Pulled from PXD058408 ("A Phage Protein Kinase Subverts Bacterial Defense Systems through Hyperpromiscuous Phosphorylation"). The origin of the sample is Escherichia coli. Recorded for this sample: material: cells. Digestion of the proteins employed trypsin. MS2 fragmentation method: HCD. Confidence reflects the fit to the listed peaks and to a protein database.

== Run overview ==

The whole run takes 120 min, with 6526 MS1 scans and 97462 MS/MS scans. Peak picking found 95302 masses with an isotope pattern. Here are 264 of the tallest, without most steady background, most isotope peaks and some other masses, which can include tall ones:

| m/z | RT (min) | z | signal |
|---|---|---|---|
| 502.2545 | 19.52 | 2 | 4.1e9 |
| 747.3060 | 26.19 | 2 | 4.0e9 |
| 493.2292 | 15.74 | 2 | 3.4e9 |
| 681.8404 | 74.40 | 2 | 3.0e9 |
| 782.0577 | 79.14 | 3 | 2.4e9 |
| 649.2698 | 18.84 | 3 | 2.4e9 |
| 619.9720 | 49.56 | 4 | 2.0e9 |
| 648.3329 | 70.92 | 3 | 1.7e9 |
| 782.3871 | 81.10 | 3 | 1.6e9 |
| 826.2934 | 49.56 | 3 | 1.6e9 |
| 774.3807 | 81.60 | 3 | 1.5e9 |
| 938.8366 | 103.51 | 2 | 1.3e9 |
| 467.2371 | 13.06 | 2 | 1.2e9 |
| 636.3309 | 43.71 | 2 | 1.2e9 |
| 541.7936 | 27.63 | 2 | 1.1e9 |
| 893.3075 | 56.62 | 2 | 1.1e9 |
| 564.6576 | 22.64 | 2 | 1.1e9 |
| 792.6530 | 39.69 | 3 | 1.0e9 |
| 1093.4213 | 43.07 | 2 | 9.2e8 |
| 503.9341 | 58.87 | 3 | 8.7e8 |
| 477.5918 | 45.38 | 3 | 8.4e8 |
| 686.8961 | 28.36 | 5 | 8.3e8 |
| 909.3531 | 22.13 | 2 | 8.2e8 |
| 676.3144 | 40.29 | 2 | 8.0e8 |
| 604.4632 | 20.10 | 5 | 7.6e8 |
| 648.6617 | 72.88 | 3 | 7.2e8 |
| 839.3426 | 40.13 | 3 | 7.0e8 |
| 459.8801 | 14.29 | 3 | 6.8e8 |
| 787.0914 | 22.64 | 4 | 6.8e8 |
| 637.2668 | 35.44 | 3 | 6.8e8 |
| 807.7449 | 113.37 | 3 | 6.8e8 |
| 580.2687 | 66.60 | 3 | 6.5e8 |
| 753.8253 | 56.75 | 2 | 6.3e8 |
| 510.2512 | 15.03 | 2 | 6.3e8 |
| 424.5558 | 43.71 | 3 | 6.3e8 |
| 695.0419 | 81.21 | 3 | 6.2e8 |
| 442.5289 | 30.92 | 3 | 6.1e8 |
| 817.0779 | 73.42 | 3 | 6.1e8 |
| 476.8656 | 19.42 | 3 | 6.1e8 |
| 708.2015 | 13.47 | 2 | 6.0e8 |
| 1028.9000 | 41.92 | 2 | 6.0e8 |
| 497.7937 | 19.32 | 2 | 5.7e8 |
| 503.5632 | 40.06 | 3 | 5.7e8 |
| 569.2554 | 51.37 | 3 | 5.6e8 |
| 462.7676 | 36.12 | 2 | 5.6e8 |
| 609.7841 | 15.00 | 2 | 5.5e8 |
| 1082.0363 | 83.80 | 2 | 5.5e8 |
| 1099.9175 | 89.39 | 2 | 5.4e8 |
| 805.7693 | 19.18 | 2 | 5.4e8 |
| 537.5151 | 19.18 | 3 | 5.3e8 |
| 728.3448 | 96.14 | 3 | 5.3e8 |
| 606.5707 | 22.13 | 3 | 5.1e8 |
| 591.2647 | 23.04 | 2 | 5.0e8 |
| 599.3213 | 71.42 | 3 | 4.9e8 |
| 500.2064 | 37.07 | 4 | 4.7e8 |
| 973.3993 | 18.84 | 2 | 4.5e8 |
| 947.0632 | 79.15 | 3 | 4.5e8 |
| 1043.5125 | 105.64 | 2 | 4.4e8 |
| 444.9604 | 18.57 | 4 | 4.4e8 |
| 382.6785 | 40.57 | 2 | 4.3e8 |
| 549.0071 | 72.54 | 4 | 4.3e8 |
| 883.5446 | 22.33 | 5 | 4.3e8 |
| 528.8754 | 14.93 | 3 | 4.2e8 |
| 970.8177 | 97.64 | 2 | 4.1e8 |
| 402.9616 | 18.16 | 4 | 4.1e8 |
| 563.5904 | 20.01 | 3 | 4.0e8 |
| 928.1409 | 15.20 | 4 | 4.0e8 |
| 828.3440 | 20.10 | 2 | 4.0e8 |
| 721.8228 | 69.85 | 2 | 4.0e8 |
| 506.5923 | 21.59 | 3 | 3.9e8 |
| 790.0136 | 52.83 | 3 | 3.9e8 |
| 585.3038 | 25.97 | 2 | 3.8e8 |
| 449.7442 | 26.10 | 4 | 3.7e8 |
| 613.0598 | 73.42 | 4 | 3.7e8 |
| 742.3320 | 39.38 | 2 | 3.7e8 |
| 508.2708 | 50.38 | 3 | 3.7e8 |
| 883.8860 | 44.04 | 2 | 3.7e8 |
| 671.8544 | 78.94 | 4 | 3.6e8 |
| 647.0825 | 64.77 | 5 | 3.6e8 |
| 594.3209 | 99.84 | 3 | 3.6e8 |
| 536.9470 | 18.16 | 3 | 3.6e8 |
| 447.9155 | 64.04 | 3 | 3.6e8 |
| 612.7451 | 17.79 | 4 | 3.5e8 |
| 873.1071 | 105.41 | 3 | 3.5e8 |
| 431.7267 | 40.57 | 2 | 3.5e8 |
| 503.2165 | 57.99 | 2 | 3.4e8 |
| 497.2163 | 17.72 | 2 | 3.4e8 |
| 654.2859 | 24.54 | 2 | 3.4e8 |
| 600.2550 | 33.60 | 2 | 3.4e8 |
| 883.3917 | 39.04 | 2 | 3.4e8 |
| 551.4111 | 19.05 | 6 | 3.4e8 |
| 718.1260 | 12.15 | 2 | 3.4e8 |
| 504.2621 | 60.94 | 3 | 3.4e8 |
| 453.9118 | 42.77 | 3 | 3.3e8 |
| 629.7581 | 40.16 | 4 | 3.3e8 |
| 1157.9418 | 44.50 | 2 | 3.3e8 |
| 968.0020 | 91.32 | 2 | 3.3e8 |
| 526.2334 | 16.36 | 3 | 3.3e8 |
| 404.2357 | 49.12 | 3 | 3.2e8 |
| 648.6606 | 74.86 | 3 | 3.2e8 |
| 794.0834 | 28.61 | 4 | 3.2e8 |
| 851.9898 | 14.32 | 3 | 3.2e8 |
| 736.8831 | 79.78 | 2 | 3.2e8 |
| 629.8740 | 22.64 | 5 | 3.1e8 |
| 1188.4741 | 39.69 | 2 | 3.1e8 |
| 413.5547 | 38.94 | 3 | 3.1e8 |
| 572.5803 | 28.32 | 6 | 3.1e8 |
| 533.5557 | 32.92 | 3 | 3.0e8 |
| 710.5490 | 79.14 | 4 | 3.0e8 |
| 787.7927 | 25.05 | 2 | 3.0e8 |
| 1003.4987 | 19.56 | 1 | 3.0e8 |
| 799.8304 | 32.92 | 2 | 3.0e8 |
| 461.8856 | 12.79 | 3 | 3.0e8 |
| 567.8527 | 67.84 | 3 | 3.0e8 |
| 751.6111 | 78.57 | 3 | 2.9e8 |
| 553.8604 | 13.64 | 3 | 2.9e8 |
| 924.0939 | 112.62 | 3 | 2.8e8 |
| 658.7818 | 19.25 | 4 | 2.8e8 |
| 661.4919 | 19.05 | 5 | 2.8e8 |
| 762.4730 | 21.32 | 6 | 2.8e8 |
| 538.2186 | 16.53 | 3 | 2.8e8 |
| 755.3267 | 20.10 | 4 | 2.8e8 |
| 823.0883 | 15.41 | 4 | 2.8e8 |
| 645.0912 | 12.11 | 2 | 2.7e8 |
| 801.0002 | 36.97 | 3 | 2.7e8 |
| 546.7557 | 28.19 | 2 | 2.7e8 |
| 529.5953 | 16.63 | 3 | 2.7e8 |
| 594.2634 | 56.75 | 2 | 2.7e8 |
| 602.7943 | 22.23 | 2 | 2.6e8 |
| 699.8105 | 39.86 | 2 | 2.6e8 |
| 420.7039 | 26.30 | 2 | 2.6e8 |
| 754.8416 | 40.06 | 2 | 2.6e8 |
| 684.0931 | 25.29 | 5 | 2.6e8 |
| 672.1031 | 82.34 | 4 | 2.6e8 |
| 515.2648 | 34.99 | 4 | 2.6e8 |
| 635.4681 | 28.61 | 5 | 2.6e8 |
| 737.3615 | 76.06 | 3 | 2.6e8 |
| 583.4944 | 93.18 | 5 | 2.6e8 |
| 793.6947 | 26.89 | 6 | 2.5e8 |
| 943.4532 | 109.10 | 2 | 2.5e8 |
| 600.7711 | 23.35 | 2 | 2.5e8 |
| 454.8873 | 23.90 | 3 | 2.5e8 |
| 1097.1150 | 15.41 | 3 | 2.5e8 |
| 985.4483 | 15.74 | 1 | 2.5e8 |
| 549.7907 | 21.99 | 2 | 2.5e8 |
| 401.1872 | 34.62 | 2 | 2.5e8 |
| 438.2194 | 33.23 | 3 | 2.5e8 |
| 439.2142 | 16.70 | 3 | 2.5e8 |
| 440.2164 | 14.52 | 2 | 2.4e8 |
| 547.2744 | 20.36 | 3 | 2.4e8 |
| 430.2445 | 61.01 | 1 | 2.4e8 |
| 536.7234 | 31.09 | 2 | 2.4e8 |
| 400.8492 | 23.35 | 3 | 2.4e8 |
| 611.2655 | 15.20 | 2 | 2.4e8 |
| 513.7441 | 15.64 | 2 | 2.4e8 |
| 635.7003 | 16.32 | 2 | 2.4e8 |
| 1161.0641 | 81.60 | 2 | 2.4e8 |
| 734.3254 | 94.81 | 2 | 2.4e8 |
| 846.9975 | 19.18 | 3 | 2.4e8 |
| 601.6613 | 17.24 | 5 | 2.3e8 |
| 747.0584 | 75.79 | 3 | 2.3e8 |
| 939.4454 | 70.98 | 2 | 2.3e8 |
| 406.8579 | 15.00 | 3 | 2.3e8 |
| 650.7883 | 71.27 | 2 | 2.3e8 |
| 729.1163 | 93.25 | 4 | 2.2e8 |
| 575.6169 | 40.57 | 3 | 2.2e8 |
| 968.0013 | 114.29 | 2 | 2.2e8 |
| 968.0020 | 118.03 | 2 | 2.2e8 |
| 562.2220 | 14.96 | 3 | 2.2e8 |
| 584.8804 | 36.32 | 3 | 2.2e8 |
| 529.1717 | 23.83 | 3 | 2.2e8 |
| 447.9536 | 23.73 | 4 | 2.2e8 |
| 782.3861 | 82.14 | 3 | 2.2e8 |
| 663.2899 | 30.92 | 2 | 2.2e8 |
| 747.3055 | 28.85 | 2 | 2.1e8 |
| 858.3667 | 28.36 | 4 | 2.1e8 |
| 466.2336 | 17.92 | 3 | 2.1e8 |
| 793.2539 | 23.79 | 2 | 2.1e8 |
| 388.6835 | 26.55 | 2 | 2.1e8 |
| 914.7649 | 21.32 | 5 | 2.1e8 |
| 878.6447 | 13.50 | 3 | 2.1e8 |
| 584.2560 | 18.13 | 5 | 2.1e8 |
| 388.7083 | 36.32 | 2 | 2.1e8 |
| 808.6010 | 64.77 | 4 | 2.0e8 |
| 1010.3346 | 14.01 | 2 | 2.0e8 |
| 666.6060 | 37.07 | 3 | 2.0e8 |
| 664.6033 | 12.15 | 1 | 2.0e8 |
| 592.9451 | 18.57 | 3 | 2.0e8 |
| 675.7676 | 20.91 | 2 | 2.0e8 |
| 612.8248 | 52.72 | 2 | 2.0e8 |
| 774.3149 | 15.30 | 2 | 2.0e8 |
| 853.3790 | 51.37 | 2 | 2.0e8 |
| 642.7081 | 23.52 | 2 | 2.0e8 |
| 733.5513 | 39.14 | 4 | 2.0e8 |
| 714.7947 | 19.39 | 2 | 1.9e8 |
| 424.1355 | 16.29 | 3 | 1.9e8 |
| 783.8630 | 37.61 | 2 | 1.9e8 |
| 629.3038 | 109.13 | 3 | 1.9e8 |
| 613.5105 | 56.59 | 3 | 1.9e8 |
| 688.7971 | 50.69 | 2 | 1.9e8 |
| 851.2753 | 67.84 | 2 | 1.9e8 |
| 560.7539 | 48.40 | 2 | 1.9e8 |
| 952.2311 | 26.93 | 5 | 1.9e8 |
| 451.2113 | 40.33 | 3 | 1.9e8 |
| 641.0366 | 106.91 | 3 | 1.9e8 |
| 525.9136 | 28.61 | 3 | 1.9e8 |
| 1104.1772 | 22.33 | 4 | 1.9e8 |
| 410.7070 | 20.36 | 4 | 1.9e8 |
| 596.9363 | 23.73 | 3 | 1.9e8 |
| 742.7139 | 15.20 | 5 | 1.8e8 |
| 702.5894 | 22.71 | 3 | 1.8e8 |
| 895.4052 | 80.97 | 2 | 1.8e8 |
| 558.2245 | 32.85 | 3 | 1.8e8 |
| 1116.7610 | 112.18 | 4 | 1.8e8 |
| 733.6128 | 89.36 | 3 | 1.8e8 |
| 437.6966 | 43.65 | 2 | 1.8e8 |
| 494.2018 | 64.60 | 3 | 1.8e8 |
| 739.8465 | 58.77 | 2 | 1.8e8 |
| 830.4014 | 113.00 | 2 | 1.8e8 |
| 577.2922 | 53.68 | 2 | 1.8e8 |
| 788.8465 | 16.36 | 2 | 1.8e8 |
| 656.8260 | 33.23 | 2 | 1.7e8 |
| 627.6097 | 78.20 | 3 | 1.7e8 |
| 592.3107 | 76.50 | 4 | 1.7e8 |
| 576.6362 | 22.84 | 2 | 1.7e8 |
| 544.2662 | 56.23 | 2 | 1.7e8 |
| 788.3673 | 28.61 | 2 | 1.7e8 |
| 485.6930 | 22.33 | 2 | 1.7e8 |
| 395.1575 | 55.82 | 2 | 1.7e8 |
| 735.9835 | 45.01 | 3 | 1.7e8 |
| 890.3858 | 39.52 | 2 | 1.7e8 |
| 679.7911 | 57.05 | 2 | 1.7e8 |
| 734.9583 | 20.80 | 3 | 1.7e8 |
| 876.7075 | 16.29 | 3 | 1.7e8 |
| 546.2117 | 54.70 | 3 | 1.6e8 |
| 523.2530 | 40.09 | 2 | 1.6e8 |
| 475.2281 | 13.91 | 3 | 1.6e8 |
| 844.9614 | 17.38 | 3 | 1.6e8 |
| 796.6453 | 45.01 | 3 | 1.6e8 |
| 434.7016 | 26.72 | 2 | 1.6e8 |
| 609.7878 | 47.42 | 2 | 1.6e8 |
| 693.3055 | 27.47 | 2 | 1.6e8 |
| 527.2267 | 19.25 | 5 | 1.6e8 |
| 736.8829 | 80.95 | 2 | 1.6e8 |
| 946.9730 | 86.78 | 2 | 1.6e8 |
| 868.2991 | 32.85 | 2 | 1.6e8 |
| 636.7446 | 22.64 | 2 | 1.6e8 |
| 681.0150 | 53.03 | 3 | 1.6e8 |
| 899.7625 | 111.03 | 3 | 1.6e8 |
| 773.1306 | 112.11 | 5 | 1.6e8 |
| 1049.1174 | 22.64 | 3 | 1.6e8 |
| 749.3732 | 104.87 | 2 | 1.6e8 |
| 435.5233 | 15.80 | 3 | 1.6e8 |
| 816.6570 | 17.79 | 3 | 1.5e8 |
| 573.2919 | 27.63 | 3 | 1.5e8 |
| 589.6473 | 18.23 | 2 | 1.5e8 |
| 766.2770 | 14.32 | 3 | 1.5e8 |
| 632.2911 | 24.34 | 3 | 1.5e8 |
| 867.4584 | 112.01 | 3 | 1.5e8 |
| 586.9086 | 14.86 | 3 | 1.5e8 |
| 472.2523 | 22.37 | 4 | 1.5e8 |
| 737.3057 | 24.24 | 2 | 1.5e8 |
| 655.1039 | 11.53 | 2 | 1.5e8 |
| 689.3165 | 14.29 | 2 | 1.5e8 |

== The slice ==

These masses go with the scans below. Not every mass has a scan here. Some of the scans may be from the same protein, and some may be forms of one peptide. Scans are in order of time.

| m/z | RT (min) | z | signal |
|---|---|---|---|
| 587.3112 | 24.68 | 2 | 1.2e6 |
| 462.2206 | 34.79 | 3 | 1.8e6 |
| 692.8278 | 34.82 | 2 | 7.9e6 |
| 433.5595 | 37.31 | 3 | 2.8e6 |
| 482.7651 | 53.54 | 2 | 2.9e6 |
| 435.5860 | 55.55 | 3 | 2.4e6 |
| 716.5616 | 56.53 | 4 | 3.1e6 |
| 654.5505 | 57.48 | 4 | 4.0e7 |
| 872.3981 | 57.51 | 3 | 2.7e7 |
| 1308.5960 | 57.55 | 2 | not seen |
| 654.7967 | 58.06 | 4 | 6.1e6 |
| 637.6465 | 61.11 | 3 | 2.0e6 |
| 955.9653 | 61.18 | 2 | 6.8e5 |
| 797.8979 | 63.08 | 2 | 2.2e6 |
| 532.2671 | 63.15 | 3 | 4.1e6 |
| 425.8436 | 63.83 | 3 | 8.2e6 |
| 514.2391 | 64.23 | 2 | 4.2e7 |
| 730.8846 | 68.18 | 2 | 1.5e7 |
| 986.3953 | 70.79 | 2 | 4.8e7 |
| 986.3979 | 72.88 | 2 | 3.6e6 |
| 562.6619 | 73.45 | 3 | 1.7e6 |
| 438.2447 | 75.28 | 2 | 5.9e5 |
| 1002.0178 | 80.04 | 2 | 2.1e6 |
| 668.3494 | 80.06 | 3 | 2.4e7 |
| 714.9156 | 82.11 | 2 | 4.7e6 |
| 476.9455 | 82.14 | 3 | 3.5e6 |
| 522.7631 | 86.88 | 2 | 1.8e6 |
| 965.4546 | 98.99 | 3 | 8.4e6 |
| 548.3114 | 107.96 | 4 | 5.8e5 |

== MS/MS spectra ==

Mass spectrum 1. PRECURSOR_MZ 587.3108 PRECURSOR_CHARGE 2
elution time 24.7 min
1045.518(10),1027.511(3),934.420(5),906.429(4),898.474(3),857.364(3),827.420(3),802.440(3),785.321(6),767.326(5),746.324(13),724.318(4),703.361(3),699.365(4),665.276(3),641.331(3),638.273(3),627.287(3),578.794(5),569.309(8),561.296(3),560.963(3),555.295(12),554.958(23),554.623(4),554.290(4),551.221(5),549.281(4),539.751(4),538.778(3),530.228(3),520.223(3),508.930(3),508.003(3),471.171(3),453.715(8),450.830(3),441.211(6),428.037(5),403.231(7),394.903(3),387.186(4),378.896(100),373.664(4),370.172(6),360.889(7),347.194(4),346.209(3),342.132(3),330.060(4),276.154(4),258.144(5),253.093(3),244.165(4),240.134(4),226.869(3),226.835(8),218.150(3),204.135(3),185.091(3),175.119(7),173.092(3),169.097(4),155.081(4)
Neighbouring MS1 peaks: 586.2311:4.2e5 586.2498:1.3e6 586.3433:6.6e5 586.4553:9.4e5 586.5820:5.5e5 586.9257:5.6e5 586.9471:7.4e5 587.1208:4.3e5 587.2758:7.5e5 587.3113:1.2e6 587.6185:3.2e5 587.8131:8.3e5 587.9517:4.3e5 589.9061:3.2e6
Ranked matches:
#1 KGADVDLQAEK - 0.90
Source protein: Probable Sec-independent protein translocase protein TatE (tatE, P0A845)
Annotation: 1045.52 [y10] | 578.79 [prec-NH3^2+] | 258.14 [y2-H2O] | 240.13 [b3-NH3] | 276.15 [y2] | 347.19 [y3] | 169.10 [b2-NH3] | 699.37 [b7] | 703.36 [y6] | 802.44 [y7] | 898.47 [b9] | 1027.51 [b10] | 827.42 [b8]

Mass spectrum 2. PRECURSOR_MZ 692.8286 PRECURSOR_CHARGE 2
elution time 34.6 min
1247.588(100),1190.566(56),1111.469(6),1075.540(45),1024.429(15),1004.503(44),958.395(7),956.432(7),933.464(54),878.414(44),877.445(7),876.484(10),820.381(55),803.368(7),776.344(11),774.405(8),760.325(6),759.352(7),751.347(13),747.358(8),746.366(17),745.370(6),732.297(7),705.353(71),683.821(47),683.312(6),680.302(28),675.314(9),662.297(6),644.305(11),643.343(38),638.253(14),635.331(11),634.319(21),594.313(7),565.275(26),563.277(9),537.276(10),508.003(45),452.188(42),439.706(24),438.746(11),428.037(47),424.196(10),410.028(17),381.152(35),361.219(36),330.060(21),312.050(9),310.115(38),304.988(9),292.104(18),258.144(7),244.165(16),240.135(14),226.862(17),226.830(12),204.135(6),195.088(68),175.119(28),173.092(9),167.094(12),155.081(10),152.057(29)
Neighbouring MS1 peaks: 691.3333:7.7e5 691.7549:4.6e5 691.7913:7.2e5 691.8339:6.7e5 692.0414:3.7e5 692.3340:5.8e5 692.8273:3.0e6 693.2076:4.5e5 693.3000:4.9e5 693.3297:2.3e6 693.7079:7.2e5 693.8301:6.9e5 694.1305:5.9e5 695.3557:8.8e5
Ranked matches:
#1 HGDAALDAASDSVR - 0.99
Source protein: Phosphohistidine phosphatase SixA (sixA, P76502)
Annotation: 1247.59 [y13] | 705.35 [y7] | 195.09 [b2] | 1190.57 [y12] | 820.38 [y8] | 933.46 [y9] | 683.82 [prec-H2O^2+] | 1075.54 [y11] | 1004.50 [y10] | 452.19 [b5] | 310.12 [b3] | 361.22 [y3] | 381.15 [b4] | 175.12 [y1] | 680.30 [b7] | 565.28 [b6] | 634.32 [y6] | 292.10 [b3-H2O] | 1024.43 [b11] | 167.09 [a2] | 424.20 [a5] | 537.28 [a6] | 563.28 [y5] | 1111.47 [b12]

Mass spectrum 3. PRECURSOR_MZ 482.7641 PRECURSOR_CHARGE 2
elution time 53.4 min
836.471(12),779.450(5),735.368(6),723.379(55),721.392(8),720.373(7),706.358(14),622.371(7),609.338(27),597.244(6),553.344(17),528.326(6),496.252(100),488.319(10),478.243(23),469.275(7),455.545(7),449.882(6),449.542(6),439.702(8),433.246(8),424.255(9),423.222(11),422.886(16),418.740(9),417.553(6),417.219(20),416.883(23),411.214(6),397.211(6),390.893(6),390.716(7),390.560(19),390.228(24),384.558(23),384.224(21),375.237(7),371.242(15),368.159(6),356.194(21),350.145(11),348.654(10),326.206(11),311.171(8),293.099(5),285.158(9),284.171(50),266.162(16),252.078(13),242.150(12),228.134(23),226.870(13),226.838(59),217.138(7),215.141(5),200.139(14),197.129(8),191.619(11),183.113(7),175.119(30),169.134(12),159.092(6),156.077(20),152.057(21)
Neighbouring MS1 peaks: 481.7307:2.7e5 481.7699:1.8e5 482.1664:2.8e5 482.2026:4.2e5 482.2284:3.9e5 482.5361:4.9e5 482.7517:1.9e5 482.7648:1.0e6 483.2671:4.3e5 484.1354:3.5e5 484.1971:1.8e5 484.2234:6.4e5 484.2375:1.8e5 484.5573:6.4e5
Ranked matches:
#1 AGINIPDHK - 0.99
Source protein: Small ribosomal subunit protein uS13 (rpsM, P0A7T1)
Annotation: 496.25 [y4] | 723.38 [y6] | 284.17 [y2] | 609.34 [y5] | 478.24 [y4-H2O] | 356.19 [b4] | 266.16 [y2-H2O] | 706.36 [y6-NH3] | 242.15 [b3] | 836.47 [y7] | 350.15 [int(PDH)] | 285.16 [int(GIN)] | 418.74 [y7^2+] | 469.28 [b5]

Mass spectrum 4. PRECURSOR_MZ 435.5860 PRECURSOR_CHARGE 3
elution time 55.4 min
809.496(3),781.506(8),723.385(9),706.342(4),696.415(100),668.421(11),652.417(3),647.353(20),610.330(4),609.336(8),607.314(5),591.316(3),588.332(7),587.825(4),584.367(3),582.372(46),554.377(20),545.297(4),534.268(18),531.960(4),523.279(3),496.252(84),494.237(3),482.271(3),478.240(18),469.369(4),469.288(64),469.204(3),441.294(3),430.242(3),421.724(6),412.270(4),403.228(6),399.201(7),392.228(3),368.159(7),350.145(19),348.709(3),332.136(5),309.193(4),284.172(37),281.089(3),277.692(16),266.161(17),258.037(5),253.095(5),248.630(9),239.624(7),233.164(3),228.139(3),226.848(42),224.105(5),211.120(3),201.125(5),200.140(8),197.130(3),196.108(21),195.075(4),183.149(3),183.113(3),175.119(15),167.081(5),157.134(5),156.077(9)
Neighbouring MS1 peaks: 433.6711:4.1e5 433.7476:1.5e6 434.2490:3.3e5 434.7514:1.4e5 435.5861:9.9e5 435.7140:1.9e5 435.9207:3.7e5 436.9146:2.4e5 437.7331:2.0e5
Against scan 3, the neutral mass is about 340.22 Da heavier. Shared peaks include that scan's y2, y4, y5 and y6. Moved by the same mass: that scan's b3 to 582.37 (b6 here), b4 to 696.42 (b7 here), b5 to 809.50 (b8 here).
Ranked matches:
#1 ARIAGINIPDHK - 0.99
Source protein: Small ribosomal subunit protein uS13 (rpsM, P0A7T1)
Annotation: 696.42 [b7] | 496.25 [y4] | 469.29 [b5] | 582.37 [b6] | 284.17 [y2] | 554.38 [a6] | 350.15 [int(PDH)] | 478.24 [y4-H2O] | 266.16 [y2-H2O] | 668.42 [a7] | 248.63 [y4^2+] | 723.39 [y6] | 781.51 [a8] | 609.34 [y5] | 239.62 [y4-H2O^2+] | 399.20 [y3] | 253.10 [int(DH)] | 706.34 [y6-NH3] | 412.27 [b4] | 809.50 [b8] | 441.29 [a5] | 591.32 [y5-H2O] | 348.71 [b7^2+] | 211.12 [b2-NH3]

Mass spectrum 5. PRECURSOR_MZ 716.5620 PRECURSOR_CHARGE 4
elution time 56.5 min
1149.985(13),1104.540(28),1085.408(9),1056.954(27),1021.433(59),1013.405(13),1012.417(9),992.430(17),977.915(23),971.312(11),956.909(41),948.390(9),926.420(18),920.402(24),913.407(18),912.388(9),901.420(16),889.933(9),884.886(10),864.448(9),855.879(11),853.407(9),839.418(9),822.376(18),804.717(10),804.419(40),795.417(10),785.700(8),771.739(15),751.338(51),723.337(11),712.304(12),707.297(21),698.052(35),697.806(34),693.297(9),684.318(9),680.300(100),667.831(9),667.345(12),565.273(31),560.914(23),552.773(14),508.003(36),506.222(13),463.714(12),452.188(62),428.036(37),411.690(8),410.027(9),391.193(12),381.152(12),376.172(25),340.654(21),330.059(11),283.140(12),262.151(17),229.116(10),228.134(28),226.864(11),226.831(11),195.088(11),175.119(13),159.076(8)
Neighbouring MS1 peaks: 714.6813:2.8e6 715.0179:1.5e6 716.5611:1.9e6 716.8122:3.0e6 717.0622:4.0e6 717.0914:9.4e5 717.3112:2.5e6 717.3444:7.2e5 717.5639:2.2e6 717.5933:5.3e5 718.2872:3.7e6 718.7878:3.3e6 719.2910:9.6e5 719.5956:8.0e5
Relative to scan 2, this peptide measures about 1478.58 Da heavier. Recurring here: that scan's b2, b4, b5, b6, b7 and y1.
Ranked matches:
#1 HGDAALDAASDSVRPLTTNGC[Glutathione]DESR - 0.85
#2 none of these - 0.15
Source protein: Phosphohistidine phosphatase SixA (sixA, P76502)
Annotation: 680.30 [b7] | 452.19 [b5] | 1021.43 [y16^2+] | 751.34 [b8] | 565.27 [b6] | 1056.95 [y17^2+] | 376.17 [b8^2+] | 920.40 [y14^2+] | 977.92 [y15^2+] | 340.65 [b7^2+] | 822.38 [b9] | 262.15 [y2] | 1149.99 [y19^2+] | 506.22 [y4] | 175.12 [y1] | 712.30 [prec-NH3^4+] | 391.19 [y3] | 283.14 [b6^2+] | 381.15 [b4] | 723.34 [b15-H2O^2+] | 195.09 [b2] | 971.31 [y6] | 839.42 [b17^2+] | 889.93 [b18^2+] | 1012.42 [y16-H2O^2+] | 159.08 [int(AS)] | 411.69 [b9^2+]

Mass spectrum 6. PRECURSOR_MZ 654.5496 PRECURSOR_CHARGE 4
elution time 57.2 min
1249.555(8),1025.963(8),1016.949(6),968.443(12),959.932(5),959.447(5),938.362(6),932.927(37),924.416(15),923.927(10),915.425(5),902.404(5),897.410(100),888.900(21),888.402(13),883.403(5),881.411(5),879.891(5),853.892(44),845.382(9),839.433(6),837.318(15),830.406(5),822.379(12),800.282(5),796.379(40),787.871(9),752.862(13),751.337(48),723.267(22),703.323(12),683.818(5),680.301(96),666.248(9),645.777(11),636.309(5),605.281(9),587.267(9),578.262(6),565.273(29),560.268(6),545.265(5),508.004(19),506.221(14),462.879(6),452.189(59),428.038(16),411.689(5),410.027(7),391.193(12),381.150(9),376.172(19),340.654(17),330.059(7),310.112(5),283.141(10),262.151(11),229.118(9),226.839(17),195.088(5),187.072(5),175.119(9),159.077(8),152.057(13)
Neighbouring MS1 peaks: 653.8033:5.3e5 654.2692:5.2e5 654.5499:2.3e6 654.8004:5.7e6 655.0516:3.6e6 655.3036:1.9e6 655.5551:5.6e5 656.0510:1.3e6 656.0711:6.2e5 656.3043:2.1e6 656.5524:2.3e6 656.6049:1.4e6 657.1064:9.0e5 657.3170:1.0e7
Compared with scan 5, this peptide measures about 248.05 Da lighter. The peaks in common include that scan's b8, b8^2+, b9, b9^2+, y1, y2, y3 and y4. Shifted by that mass, divided by the ion's charge: that scan's y6 to 723.27, y14^2+ to 796.38, y15^2+ to 853.89, y16^2+ to 897.41, y17^2+ to 932.93.
Ranked matches:
#1 HGDAALDAASDSVRPLTTNGC[Carbamidomethyl]DESR - 0.99
Source protein: Phosphohistidine phosphatase SixA (sixA, P76502)
Annotation: 897.41 [y16^2+] | 680.30 [b7] | 452.19 [b5] | 751.34 [b8] | 853.89 [y15^2+] | 796.38 [y14^2+] | 932.93 [y17^2+] | 565.27 [b6] | 723.27 [y6] | 888.90 [y16-NH3^2+] | 376.17 [b8^2+] | 340.65 [b7^2+] | 837.32 [y7] | 924.42 [y17-NH3^2+] | 506.22 [y4] | 752.86 [y13^2+] | 888.40 [y16-H2O^2+] | 822.38 [b9] | 391.19 [y3] | 703.32 [y12^2+] | 968.44 [y18^2+] | 262.15 [y2] | 283.14 [b6^2+] | 923.93 [y17-H2O^2+] | 845.38 [y15-NH3^2+] | 381.15 [b4] | 229.12 [int(LD)] | 787.87 [y14-NH3^2+] | 175.12 [y1] | 666.25 [y5] | 159.08 [int(AS)] | 1249.56 [y11] | 1025.96 [y19^2+] | 1016.95 [y19-H2O^2+] | 938.36 [y8] | 187.07 [int(DA)] | 411.69 [b9^2+] | 830.41 [b17-H2O^2+] | 310.11 [b3] | 195.09 [b2] | 683.82 [b14^2+] | 959.93 [y18-NH3^2+] | 959.45 [y18-H2O^2+]

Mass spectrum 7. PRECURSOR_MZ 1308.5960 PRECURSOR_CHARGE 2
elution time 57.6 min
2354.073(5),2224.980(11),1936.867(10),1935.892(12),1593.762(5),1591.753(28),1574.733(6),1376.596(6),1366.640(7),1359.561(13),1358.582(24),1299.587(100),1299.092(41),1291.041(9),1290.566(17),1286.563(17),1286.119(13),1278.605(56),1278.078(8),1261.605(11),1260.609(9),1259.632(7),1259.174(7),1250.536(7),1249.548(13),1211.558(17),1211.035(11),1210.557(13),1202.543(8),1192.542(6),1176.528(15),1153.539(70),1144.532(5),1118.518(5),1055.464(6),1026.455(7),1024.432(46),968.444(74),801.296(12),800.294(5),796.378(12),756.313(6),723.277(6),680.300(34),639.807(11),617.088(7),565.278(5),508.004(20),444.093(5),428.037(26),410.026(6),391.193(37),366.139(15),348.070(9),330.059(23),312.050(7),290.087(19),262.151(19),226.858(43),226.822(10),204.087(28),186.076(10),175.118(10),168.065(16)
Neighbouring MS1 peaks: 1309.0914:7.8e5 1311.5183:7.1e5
Ranked matches:
#1 HGDAALDAASDSVRPLTTNGC[Carbamidomethyl]DESR isolated at M+1 - 0.99
Source protein: Phosphohistidine phosphatase SixA (sixA, P76502)
Annotation: 1299.59 [prec-NH3^2+] | 968.44 [y18^2+] | 1153.54 [y22^2+] | 1024.43 [b11] | 1299.09 [prec-H2O^2+] | 391.19 [y3] | 680.30 [b7] | 1591.75 [y14] | 262.15 [y2] | 1211.56 [b13 iso1] | 1210.56 [b13] | 1249.55 [y11] | 796.38 [y14^2+] | 1935.89 [y18] | 2224.98 [b22] | 1211.04 [y23^2+] | 175.12 [y1] | 1202.54 [y23-NH3^2+] | 1366.64 [b14] | 723.28 [y6] | 1192.54 [b13-H2O] | 1055.46 [b21^2+] | 1574.73 [y14-NH3] | 1144.53 [y22-H2O^2+] | 2354.07 [b23] | 565.28 [b6]

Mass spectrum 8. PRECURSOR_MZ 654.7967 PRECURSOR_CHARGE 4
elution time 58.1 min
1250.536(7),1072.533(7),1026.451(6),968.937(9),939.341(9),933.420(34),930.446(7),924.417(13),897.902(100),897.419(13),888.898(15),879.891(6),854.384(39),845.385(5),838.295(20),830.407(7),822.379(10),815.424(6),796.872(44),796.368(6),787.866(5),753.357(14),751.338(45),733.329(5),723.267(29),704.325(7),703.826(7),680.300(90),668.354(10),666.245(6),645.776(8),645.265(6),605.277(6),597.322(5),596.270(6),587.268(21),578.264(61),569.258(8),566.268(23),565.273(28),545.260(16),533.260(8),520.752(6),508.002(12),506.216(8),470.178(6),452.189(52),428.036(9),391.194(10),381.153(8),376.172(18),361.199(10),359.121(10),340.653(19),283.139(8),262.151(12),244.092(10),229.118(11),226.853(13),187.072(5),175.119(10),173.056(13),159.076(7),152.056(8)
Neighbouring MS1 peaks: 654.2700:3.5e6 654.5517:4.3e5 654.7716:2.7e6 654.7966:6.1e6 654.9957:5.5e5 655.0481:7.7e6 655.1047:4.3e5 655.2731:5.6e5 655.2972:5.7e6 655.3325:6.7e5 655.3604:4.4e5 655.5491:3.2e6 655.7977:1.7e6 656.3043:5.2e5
Compared with scan 6, this peptide measures about 0.99 Da heavier. The peaks in common include that scan's b8^2+, b9, y1, y2, y3, y4, y5 and y6. Moved by the same mass, divided by the ion's charge: that scan's y7 to 838.30, y8 to 939.34, y11 to 1250.54, y12^2+ to 703.83, y13^2+ to 753.36.
Ranked matches:
#1 HGDAALDAASDSVRPLTTN[Deamidated]GC[Carbamidomethyl]DESR - 0.99
Source protein: Phosphohistidine phosphatase SixA (sixA, P76502)
Annotation: 897.90 [y16^2+] | 680.30 [b7] | 452.19 [b5] | 751.34 [b8] | 796.87 [y14^2+] | 854.38 [y15^2+] | 933.42 [y17^2+] | 723.27 [y6] | 565.27 [b6] | 838.30 [y7] | 340.65 [b7^2+] | 376.17 [b8^2+] | 888.90 [y16-H2O^2+] | 753.36 [y13^2+] | 173.06 [int(GD)] | 924.42 [y17-H2O^2+] | 262.15 [y2] | 229.12 [int(LD)] | 822.38 [b9] | 175.12 [y1] | 391.19 [y3] | 244.09 [int(GDA)] | 968.94 [y18^2+] | 939.34 [y8] | 381.15 [b4] | 506.22 [y4] | 283.14 [b6^2+] | 704.33 [b21^3+] | 159.08 [int(AS)] | 703.83 [y12^2+] | 830.41 [b17-H2O^2+] | 1250.54 [y11] | 1026.45 [y19^2+] | 666.25 [y5] | 470.18 [y8^2+] | 845.39 [y15-H2O^2+] | 187.07 [int(DA)] | 787.87 [y14-H2O^2+] | 733.33 [b8-H2O]

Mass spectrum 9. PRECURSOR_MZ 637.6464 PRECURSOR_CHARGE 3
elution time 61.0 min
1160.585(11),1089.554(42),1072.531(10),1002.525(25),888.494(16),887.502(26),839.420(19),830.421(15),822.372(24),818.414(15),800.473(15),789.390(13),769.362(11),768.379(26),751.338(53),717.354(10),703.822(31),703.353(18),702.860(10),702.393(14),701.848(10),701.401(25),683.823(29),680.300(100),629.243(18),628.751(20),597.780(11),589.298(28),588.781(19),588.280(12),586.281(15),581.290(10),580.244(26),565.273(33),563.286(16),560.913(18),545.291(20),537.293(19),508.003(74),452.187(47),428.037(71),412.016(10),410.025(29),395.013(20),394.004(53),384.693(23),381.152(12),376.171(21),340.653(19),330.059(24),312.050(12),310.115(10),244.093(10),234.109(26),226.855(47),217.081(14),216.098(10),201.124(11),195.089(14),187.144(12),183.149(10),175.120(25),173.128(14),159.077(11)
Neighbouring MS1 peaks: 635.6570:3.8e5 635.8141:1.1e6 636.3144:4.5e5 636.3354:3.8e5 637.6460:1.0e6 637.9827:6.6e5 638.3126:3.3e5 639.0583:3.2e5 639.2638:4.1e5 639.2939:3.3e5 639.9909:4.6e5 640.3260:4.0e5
Relative to scan 2, the neutral mass is about 526.27 Da heavier. Recurring here: scan 2's b2, b3, b4, b5, b6 and b7. Moved by the same mass: scan 2's y1 to 701.40 (y6 here), y3 to 887.50 (y8 here), y5 to 1089.55 (y10 here), y6 to 1160.59 (y11 here).
Ranked matches:
#1 HGDAALDAASDSVRPLTTN - 0.99
Source protein: Phosphohistidine phosphatase SixA (sixA, P76502)
Annotation: 680.30 [b7] | 751.34 [b8] | 452.19 [b5] | 1089.55 [y10] | 565.27 [b6] | 683.82 [b14^2+] | 234.11 [y2] | 887.50 [y8] | 1002.53 [y9] | 701.40 [y6] | 822.37 [b9] | 376.17 [b8^2+] | 545.29 [y5] | 340.65 [b7^2+] | 839.42 [b17^2+] | 800.47 [y7] | 830.42 [b17-H2O^2+] | 195.09 [b2] | 217.08 [y2-NH3] | 381.15 [b4] | 1160.59 [y11] | 159.08 [int(AS)] | 216.10 [y2-H2O] | 310.12 [b3] | 1072.53 [y10-NH3] | 244.09 [int(GDA)]

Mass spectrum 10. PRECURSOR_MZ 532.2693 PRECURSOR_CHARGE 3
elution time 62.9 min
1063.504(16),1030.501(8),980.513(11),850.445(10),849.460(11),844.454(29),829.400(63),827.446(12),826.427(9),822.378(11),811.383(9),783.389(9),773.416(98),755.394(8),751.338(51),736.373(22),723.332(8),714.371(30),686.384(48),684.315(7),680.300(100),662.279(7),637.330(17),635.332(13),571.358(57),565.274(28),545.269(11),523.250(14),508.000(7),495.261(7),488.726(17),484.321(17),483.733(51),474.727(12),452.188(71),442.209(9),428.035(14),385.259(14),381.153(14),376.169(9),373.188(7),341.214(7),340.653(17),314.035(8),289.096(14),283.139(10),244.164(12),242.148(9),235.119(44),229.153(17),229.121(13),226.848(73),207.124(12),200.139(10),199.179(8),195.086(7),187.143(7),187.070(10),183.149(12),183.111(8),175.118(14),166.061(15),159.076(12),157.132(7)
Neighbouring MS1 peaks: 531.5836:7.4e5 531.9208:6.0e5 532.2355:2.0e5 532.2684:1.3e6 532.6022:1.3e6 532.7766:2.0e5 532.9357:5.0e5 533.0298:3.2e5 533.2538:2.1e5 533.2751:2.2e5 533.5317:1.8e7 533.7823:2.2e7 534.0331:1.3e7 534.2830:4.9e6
Relative to scan 2, this peptide measures about 210.14 Da heavier. Recurring here: that scan's b2, b4, b5, b6 and b7. Moved by the same mass: that scan's y1 to 385.26 (y3 here), y3 to 571.36 (y5 here), y5 to 773.42 (y7 here), y6 to 844.45 (y8 here), y8 to 1030.50 (y10 here).
Ranked matches:
#1 HGDAALDAASDSVRPL - 0.99
Source protein: Phosphohistidine phosphatase SixA (sixA, P76502)
Annotation: 680.30 [b7] | 773.42 [y7] | 452.19 [b5] | 571.36 [y5] | 751.34 [b8] | 686.38 [y6] | 844.45 [y8] | 565.27 [b6] | 229.15 [y2] | 340.65 [b7^2+] | 484.32 [y4] | 381.15 [b4] | 385.26 [y3] | 159.08 [int(AS)] | 822.38 [b9] | 283.14 [b6^2+] | 187.07 [int(DA)] | 376.17 [b8^2+] | 723.33 [b15-H2O^2+] | 755.39 [y7-H2O] | 1030.50 [y10] | 662.28 [b7-H2O] | 195.09 [b2]

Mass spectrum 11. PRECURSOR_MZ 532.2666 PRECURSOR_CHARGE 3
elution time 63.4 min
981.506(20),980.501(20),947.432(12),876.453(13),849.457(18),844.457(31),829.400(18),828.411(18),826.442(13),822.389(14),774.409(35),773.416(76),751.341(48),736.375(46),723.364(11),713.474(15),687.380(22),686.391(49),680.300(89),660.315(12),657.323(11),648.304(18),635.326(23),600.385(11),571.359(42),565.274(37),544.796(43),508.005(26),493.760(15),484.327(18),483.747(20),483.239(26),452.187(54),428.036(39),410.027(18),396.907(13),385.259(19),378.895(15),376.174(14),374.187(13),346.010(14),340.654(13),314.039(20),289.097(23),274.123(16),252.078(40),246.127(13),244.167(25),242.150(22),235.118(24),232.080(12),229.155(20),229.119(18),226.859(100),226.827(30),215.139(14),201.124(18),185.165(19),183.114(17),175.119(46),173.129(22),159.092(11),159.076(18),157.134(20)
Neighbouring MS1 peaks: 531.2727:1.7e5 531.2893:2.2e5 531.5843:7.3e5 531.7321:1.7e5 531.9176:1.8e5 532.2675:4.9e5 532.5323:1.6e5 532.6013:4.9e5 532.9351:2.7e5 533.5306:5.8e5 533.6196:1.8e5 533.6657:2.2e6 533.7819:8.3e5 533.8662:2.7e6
Same precursor as scan 10. Recurring here: that scan's b9, y2, y3, y4, y5, y6, y7 and y8.
Ranked matches:
#1 HGDAALDAASDSVRPL - 0.99
Source protein: Phosphohistidine phosphatase SixA (sixA, P76502)
Annotation: 680.30 [b7] | 773.42 [y7] | 452.19 [b5] | 686.39 [y6] | 751.34 [b8] | 571.36 [y5] | 565.27 [b6] | 844.46 [y8] | 229.16 [y2] | 385.26 [y3] | 484.33 [y4] | 376.17 [b8^2+] | 822.39 [b9] | 826.44 [y8-H2O] | 340.65 [b7^2+]

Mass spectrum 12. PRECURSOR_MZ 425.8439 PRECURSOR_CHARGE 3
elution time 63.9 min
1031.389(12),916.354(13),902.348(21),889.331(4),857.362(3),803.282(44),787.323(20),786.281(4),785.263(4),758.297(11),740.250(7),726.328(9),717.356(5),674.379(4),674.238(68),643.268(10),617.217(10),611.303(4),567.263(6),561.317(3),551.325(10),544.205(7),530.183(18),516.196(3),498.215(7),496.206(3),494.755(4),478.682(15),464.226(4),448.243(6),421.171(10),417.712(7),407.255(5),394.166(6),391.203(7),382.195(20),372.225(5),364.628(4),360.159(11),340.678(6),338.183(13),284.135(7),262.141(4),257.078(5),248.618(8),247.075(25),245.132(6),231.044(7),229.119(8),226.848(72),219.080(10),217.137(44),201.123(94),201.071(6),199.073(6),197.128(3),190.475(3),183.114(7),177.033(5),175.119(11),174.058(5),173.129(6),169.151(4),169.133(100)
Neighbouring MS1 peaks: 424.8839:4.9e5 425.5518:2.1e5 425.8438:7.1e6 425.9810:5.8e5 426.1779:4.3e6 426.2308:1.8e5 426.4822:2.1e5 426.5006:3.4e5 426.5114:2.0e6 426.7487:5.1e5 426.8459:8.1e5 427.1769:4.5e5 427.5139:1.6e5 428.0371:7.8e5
Ranked matches:
#1 LMDLGC[Glutathione]YR - 0.70
#2 none of these - 0.30
Source protein: Small ribosomal subunit protein uS13 (rpsM, P0A7T1), if the peptide is right
Annotation: 217.14 [a2] | 803.28 [y4] | 338.18 [y2] | 1031.39 [y6] | 175.12 [y1] | 360.16 [b3] | 245.13 [b2] | 516.20 [y6^2+]

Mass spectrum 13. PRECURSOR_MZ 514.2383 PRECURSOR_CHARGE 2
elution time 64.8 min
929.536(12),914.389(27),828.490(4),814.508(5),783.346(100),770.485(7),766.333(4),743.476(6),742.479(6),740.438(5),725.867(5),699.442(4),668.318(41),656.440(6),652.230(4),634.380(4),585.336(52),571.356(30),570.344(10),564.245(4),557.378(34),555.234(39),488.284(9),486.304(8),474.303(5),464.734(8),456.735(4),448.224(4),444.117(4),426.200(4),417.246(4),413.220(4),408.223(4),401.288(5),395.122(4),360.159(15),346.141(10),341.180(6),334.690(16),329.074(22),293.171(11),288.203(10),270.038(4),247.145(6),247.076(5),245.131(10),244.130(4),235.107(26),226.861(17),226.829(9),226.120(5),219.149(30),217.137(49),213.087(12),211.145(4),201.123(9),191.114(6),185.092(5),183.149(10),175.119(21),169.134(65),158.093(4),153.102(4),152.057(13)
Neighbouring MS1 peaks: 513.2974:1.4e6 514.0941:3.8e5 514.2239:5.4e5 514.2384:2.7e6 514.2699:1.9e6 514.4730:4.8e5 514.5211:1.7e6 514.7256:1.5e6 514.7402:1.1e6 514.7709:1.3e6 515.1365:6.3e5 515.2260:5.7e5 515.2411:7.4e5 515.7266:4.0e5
Ranked matches:
#1 LMDLGC[Carbamidomethyl]YR - 0.99
Source protein: Small ribosomal subunit protein uS13 (rpsM, P0A7T1)
Annotation: 783.35 [y6] | 217.14 [a2] | 668.32 [y5] | 555.23 [y4] | 914.39 [y7] | 175.12 [y1] | 360.16 [b3] | 245.13 [b2] | 158.09 [y1-NH3]

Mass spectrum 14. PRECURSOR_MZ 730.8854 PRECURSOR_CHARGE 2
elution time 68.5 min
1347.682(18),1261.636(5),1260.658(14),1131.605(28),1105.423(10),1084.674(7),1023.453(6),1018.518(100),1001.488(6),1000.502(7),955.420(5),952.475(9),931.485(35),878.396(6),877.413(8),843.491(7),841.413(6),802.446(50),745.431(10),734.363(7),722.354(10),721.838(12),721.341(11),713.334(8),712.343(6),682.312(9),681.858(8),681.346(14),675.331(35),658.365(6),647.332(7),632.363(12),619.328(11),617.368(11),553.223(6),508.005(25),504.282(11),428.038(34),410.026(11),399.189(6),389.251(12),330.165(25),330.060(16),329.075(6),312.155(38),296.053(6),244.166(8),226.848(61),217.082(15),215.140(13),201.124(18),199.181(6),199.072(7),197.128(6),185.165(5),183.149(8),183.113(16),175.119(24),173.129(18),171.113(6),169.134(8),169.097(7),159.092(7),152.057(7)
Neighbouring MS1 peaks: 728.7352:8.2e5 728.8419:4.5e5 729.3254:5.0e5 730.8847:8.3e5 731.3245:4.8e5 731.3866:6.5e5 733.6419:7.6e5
Ranked matches:
#1 ISELSEGQIDTLR - 0.99
Source protein: Small ribosomal subunit protein uS13 (rpsM, P0A7T1)
Annotation: 1018.52 [y9] | 802.45 [y7] | 312.16 [b3-H2O] | 931.49 [y8] | 1131.61 [y10] | 330.17 [b3] | 175.12 [y1] | 201.12 [b2] | 173.13 [a2] | 1347.68 [y12] | 183.11 [b2-H2O] | 217.08 [int(SE)] | 1260.66 [y11] | 215.14 [int(TL)] | 389.25 [y3] | 617.37 [y5] | 504.28 [y4] | 745.43 [y6] | 199.07 [int(SE-H2O)] | 1000.50 [y9-H2O] | 197.13 [int(TL-H2O)] | 1001.49 [y9-NH3]

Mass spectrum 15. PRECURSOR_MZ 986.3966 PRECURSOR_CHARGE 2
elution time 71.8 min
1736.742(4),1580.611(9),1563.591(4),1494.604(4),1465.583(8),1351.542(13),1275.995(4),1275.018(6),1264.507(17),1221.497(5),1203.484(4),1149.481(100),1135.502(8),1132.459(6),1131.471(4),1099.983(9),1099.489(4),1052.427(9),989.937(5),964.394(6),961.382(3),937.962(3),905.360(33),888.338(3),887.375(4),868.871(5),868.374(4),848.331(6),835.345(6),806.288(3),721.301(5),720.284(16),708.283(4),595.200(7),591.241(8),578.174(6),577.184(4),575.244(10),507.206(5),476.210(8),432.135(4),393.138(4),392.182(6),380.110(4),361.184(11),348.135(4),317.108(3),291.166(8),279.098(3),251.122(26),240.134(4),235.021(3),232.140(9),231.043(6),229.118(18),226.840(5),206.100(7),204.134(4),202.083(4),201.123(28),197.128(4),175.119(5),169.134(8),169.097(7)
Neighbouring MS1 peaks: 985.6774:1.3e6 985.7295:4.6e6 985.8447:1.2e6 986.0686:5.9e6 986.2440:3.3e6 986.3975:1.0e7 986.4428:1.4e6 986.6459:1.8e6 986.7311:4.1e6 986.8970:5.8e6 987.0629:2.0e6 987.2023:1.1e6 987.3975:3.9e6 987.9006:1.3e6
Ranked matches:
#1 DLYDNSDPFGQEDDEGR - 0.99
Annotation: 1149.48 [y10] | 905.36 [y8] | 201.12 [a2] | 229.12 [b2] | 1264.51 [y11] | 720.28 [y6] | 1351.54 [y12] | 361.18 [y3] | 575.24 [y10^2+] | 232.14 [y2] | 1580.61 [y14] | 1052.43 [y9] | 1465.58 [y13] | 591.24 [y5] | 476.21 [y4] | 848.33 [y7] | 1132.46 [y10-NH3] | 392.18 [b3] | 507.21 [b4] | 175.12 [y1] | 1131.47 [y10-H2O] | 708.28 [b6] | 432.14 [int(DNSD)] | 393.14 [int(YDN)] | 1563.59 [y14-NH3] | 202.08 [int(NS)] | 317.11 [int(DNS)] | 888.34 [y8-NH3] | 806.29 [b7-NH3] | 279.10 [int(YD)]

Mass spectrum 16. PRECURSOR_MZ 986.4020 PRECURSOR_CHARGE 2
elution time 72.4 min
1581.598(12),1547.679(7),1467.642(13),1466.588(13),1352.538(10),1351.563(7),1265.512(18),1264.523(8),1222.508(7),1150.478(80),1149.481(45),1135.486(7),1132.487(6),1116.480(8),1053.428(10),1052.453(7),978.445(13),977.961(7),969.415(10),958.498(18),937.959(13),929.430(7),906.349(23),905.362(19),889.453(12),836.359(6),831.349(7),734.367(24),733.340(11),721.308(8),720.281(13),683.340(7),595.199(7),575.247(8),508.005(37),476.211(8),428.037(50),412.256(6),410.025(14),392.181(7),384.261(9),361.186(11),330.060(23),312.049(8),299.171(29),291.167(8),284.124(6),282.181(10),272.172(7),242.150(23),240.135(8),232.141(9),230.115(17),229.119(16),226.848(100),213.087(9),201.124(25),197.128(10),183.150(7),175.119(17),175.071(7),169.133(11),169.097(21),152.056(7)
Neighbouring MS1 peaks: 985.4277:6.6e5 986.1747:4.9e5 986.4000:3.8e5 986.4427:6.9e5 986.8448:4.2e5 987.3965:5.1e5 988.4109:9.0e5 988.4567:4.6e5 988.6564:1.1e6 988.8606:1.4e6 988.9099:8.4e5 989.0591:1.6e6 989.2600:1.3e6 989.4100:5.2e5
Same precursor as scan 15. Shared peaks include that scan's y3, y4, y6, y8, y10, y10^2+, y11 and y12.
Ranked matches:
#1 DLYDNSDPFGQEDDEGR - 0.99
Annotation: 1149.48 [y10] | 201.12 [a2] | 905.36 [y8] | 175.12 [y1] | 229.12 [b2] | 720.28 [y6] | 361.19 [y3] | 232.14 [y2] | 1264.52 [y11] | 476.21 [y4] | 575.25 [y10^2+] | 1351.56 [y12] | 392.18 [b3]

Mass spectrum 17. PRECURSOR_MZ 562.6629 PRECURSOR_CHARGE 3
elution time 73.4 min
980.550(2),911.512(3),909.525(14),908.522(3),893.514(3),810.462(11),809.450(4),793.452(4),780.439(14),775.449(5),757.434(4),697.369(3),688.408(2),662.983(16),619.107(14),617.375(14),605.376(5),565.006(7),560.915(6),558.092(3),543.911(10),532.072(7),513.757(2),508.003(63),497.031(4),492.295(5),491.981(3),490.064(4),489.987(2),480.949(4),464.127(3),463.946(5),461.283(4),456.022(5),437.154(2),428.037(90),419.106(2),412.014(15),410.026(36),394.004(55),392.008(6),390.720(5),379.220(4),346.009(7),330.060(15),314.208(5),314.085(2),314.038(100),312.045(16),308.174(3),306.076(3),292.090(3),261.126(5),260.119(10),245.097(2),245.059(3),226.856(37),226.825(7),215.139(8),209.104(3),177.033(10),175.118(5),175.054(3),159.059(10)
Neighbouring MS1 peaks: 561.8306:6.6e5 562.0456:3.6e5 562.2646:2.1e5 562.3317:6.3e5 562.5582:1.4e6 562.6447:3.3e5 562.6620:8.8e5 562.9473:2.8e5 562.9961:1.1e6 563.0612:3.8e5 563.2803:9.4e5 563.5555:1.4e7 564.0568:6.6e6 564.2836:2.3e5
Ranked matches:
#1 HAVIALTSIYGVGKTR - 0.90
Source protein: Small ribosomal subunit protein uS13 (rpsM, P0A7T1)
Annotation: 780.44 [y7] | 617.38 [y6] | 492.30 [b5] | 775.45 [b8-H2O] | 175.12 [y1] | 390.72 [y7^2+] | 605.38 [b6] | 461.28 [y4] | 793.45 [b8] | 209.10 [b2] | 893.51 [y8] | 308.17 [b3] | 688.41 [b7-H2O] | 980.55 [y9]

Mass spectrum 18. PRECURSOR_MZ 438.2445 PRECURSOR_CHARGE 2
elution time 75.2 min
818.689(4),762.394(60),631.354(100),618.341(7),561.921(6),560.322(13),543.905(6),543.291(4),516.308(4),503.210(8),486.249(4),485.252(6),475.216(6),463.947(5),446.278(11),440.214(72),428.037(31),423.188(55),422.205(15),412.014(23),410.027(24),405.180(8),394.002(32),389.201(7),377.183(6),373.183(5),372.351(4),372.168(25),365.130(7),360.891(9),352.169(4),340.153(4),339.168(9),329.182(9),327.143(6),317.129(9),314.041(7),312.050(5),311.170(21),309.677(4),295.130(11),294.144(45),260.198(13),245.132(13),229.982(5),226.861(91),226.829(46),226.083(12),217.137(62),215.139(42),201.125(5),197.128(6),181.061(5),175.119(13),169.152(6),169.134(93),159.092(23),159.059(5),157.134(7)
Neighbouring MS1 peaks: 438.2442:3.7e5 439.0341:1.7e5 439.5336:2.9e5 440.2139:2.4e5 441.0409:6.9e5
Ranked matches:
#1 LMANWLK - 0.95
Source protein: Phosphohistidine phosphatase SixA (sixA, P76502)
Annotation: 631.35 [y5] | 217.14 [a2] | 762.39 [y6] | 372.17 [int(ANW)] | 159.09 [Imm-W] | 245.13 [b2] | 560.32 [y4] | 260.20 [y2] | 446.28 [y3] | 317.13 [int(MAN)] | 503.21 [int(MANW)] | 485.25 [int(ANWL)] | 543.29 [y4-NH3]

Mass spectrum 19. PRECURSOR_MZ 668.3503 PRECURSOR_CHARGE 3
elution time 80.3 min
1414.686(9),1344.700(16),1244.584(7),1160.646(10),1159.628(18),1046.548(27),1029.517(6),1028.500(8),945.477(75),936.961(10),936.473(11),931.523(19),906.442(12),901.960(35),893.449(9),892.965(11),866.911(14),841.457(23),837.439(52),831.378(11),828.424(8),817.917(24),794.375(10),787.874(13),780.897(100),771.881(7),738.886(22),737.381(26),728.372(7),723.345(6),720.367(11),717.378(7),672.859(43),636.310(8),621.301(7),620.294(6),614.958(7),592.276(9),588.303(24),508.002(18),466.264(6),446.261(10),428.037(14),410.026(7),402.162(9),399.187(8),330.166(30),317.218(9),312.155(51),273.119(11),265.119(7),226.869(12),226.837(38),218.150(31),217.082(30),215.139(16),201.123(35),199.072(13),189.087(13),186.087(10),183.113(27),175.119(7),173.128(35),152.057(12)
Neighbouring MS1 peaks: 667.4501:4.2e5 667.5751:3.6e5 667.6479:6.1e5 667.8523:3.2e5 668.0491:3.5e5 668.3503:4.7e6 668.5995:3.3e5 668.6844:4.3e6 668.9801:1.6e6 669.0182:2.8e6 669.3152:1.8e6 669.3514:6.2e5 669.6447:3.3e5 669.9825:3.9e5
Against scan 14, the neutral mass is about 542.27 Da heavier. Shared peaks include that scan's b2 and b3. Moved by the same mass: that scan's y3 to 931.52 (y8 here), y4 to 1046.55 (y9 here), y5 to 1159.63 (y10 here), y7 to 1344.70 (y12 here).
Ranked matches:
#1 ISELSEGQIDTLRDEVAK - 0.99
Source protein: Small ribosomal subunit protein uS13 (rpsM, P0A7T1)
Annotation: 780.90 [y14^2+] | 945.48 [y17^2+] | 837.44 [y15^2+] | 312.16 [b3-H2O] | 672.86 [y12^2+] | 201.12 [b2] | 901.96 [y16^2+] | 173.13 [a2] | 218.15 [y2] | 217.08 [int(SE)] | 330.17 [b3] | 1046.55 [y9] | 183.11 [b2-H2O] | 737.38 [y13^2+] | 931.52 [y8] | 1159.63 [y10] | 215.14 [int(TL)] | 1344.70 [y12] | 189.09 [int(SE-CO)] | 199.07 [int(SE-H2O)] | 936.47 [y17-H2O^2+] | 446.26 [y4] | 186.09 [int(GQ)] | 936.96 [y17-NH3^2+] | 317.22 [y3] | 402.16 [int(SEGQ)] | 893.45 [b16^2+] | 728.37 [y13-H2O^2+] | 466.26 [y8^2+] | 1029.52 [y9-NH3]

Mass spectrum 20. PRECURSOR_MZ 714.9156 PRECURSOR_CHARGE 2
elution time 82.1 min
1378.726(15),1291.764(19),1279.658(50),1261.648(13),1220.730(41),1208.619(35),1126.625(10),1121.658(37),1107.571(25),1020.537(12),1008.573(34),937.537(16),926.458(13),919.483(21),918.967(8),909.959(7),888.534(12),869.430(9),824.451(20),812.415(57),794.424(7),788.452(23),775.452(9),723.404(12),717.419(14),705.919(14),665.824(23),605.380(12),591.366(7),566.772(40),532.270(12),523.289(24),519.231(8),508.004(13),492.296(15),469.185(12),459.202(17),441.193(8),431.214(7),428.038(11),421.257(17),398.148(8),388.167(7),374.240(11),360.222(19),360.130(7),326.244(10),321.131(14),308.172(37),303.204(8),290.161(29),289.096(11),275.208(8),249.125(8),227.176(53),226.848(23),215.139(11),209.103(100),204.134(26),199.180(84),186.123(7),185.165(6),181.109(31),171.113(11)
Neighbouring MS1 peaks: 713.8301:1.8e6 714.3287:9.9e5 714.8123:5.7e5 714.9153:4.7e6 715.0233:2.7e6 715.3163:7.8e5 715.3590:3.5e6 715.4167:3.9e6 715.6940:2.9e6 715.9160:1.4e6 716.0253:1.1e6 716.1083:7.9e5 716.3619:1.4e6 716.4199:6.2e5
Relative to scan 17, the neutral mass is about 257.15 Da lighter. The peaks in common include that scan's b2, b3, b5 and b6. Shifted by that mass: that scan's y4 to 204.13 (y2 here), y6 to 360.22 (y4 here), y7 to 523.29 (y5 here), y9 to 723.40 (y7 here).
Ranked matches:
#1 HAVIALTSIYGVGK - 0.99
Source protein: Small ribosomal subunit protein uS13 (rpsM, P0A7T1)
Annotation: 209.10 [b2] | 1220.73 [y12] | 1121.66 [y11] | 308.17 [b3] | 1008.57 [y10] | 181.11 [a2] | 290.16 [b3-H2O] | 204.13 [y2] | 523.29 [y5] | 824.45 [y8] | 1291.76 [y13] | 360.22 [y4] | 421.26 [b4] | 937.54 [y9] | 492.30 [b5] | 605.38 [b6] | 888.53 [b9-H2O] | 723.40 [y7] | 171.11 [int(AV)] | 215.14 [int(LT)] | 1126.63 [b11] | 775.45 [b8-H2O] | 303.20 [y3] | 186.12 [y2-H2O]

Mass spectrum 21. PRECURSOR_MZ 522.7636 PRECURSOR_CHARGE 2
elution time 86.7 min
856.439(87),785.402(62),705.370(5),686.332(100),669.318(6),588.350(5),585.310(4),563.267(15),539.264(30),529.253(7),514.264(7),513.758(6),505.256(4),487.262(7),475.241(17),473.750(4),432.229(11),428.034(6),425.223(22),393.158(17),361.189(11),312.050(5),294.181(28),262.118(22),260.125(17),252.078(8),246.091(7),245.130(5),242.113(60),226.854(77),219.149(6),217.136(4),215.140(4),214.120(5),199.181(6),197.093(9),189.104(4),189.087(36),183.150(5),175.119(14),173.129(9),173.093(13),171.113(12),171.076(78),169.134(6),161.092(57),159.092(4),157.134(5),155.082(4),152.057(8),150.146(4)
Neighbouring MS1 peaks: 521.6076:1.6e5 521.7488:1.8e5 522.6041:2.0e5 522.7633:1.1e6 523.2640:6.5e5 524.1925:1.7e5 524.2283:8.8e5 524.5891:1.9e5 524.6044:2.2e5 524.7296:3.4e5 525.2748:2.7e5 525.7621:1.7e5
Ranked matches:
#1 STAVFNMFK - 0.99
Source protein: Protein YciN (yciN, P0AB63)
Annotation: 686.33 [y5] | 856.44 [y7] | 171.08 [b2-H2O] | 785.40 [y6] | 242.11 [b3-H2O] | 161.09 [a2] | 189.09 [b2] | 539.26 [y4] | 294.18 [y2] | 425.22 [y3] | 262.12 [int(FN)] | 393.16 [int(FNM)] | 260.13 [b3] | 173.09 [int(TA)] | 171.11 [int(AV)] | 361.19 [int(VFN)] | 246.09 [int(NM)] | 514.26 [prec-H2O^2+ iso1] | 513.76 [prec-H2O^2+] | 155.08 [int(TA-H2O)]

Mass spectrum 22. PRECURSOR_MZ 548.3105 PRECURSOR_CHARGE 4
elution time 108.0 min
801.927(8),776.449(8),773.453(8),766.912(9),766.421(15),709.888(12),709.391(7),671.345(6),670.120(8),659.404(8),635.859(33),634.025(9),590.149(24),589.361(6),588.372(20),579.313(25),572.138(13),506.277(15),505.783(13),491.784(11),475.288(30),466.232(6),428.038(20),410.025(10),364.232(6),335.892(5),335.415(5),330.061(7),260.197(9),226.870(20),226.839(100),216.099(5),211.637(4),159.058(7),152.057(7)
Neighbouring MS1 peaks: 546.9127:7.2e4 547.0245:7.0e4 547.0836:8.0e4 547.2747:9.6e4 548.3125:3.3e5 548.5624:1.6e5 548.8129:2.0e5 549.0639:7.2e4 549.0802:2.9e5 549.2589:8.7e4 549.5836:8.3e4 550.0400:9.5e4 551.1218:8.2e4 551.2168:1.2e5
Ranked matches:
#1 LLHAQVNPHFLFNALNTIK - 0.99
Source protein: Sensor histidine kinase BtsS (btsS, P0AD14)
Annotation: 635.86 [b11^2+] | 475.29 [y4] | 579.31 [b10^2+] | 588.37 [y5] | 766.42 [b13^2+] | 505.78 [b9^2+] | 709.89 [b12^2+ iso1] | 260.20 [y2] | 659.40 [y6] | 773.45 [y7] | 801.93 [b14^2+] | 776.45 [b7] | 709.39 [b12^2+] | 364.23 [b3]

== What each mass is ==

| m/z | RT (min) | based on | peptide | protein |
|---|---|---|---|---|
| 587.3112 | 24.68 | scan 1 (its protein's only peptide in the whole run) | KGADVDLQAEK | tatE (rests on one peptide) |
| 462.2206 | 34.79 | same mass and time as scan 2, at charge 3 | HGDAALDAASDSVR | sixA |
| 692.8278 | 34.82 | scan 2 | HGDAALDAASDSVR | sixA |
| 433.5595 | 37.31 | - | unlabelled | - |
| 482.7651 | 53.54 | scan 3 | AGINIPDHK | rpsM |
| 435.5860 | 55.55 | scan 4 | ARIAGINIPDHK | rpsM |
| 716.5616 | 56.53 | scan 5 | HGDAALDAASDSVRPLTTNGC[Glutathione]DESR | sixA |
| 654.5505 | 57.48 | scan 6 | HGDAALDAASDSVRPLTTNGC[Carbamidomethyl]DESR | sixA |
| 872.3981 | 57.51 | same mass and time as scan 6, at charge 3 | HGDAALDAASDSVRPLTTNGC[Carbamidomethyl]DESR | sixA |
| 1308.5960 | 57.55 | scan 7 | HGDAALDAASDSVRPLTTNGC[Carbamidomethyl]DESR isolated at M+1 | sixA |
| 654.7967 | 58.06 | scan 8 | HGDAALDAASDSVRPLTTN[Deamidated]GC[Carbamidomethyl]DESR | sixA |
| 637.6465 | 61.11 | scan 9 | HGDAALDAASDSVRPLTTN | sixA |
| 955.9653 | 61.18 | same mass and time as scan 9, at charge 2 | HGDAALDAASDSVRPLTTN | sixA |
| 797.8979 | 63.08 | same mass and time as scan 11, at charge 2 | HGDAALDAASDSVRPL | sixA |
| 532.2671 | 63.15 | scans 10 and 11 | HGDAALDAASDSVRPL | sixA |
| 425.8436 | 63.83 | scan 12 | LMDLGC[Glutathione]YR (uncertain) | rpsM, if the peptide is right |
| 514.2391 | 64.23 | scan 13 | LMDLGC[Carbamidomethyl]YR | rpsM |
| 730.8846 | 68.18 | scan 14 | ISELSEGQIDTLR | rpsM |
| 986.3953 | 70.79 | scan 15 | DLYDNSDPFGQEDDEGR | - |
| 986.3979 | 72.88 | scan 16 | DLYDNSDPFGQEDDEGR | - |
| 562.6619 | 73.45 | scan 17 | HAVIALTSIYGVGKTR | rpsM |
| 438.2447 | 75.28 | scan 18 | LMANWLK | sixA |
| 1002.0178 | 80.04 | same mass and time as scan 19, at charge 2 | ISELSEGQIDTLRDEVAK | rpsM |
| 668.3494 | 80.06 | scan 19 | ISELSEGQIDTLRDEVAK | rpsM |
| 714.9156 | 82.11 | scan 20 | HAVIALTSIYGVGK | rpsM |
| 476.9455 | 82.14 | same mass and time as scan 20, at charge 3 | HAVIALTSIYGVGK | rpsM |
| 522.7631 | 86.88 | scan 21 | STAVFNMFK | yciN |
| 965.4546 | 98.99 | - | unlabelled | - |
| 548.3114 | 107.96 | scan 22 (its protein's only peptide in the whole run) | LLHAQVNPHFLFNALNTIK | btsS (rests on one peptide) |

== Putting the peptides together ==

- Scans 2, 5, 6, 7, 8, 9, 10, 11 and 18: 5 peptides of Phosphohistidine phosphatase SixA (sixA, P76502). These scans cover residues 8-39 of its 161 residues.
- Scans 3, 4, 13, 14, 17, 19 and 20: 7 peptides of Small ribosomal subunit protein uS13 (rpsM, P0A7T1). These scans cover residues 2-29, 45-62 and 80-87 of its 118 residues. Scan 12 may belong here too.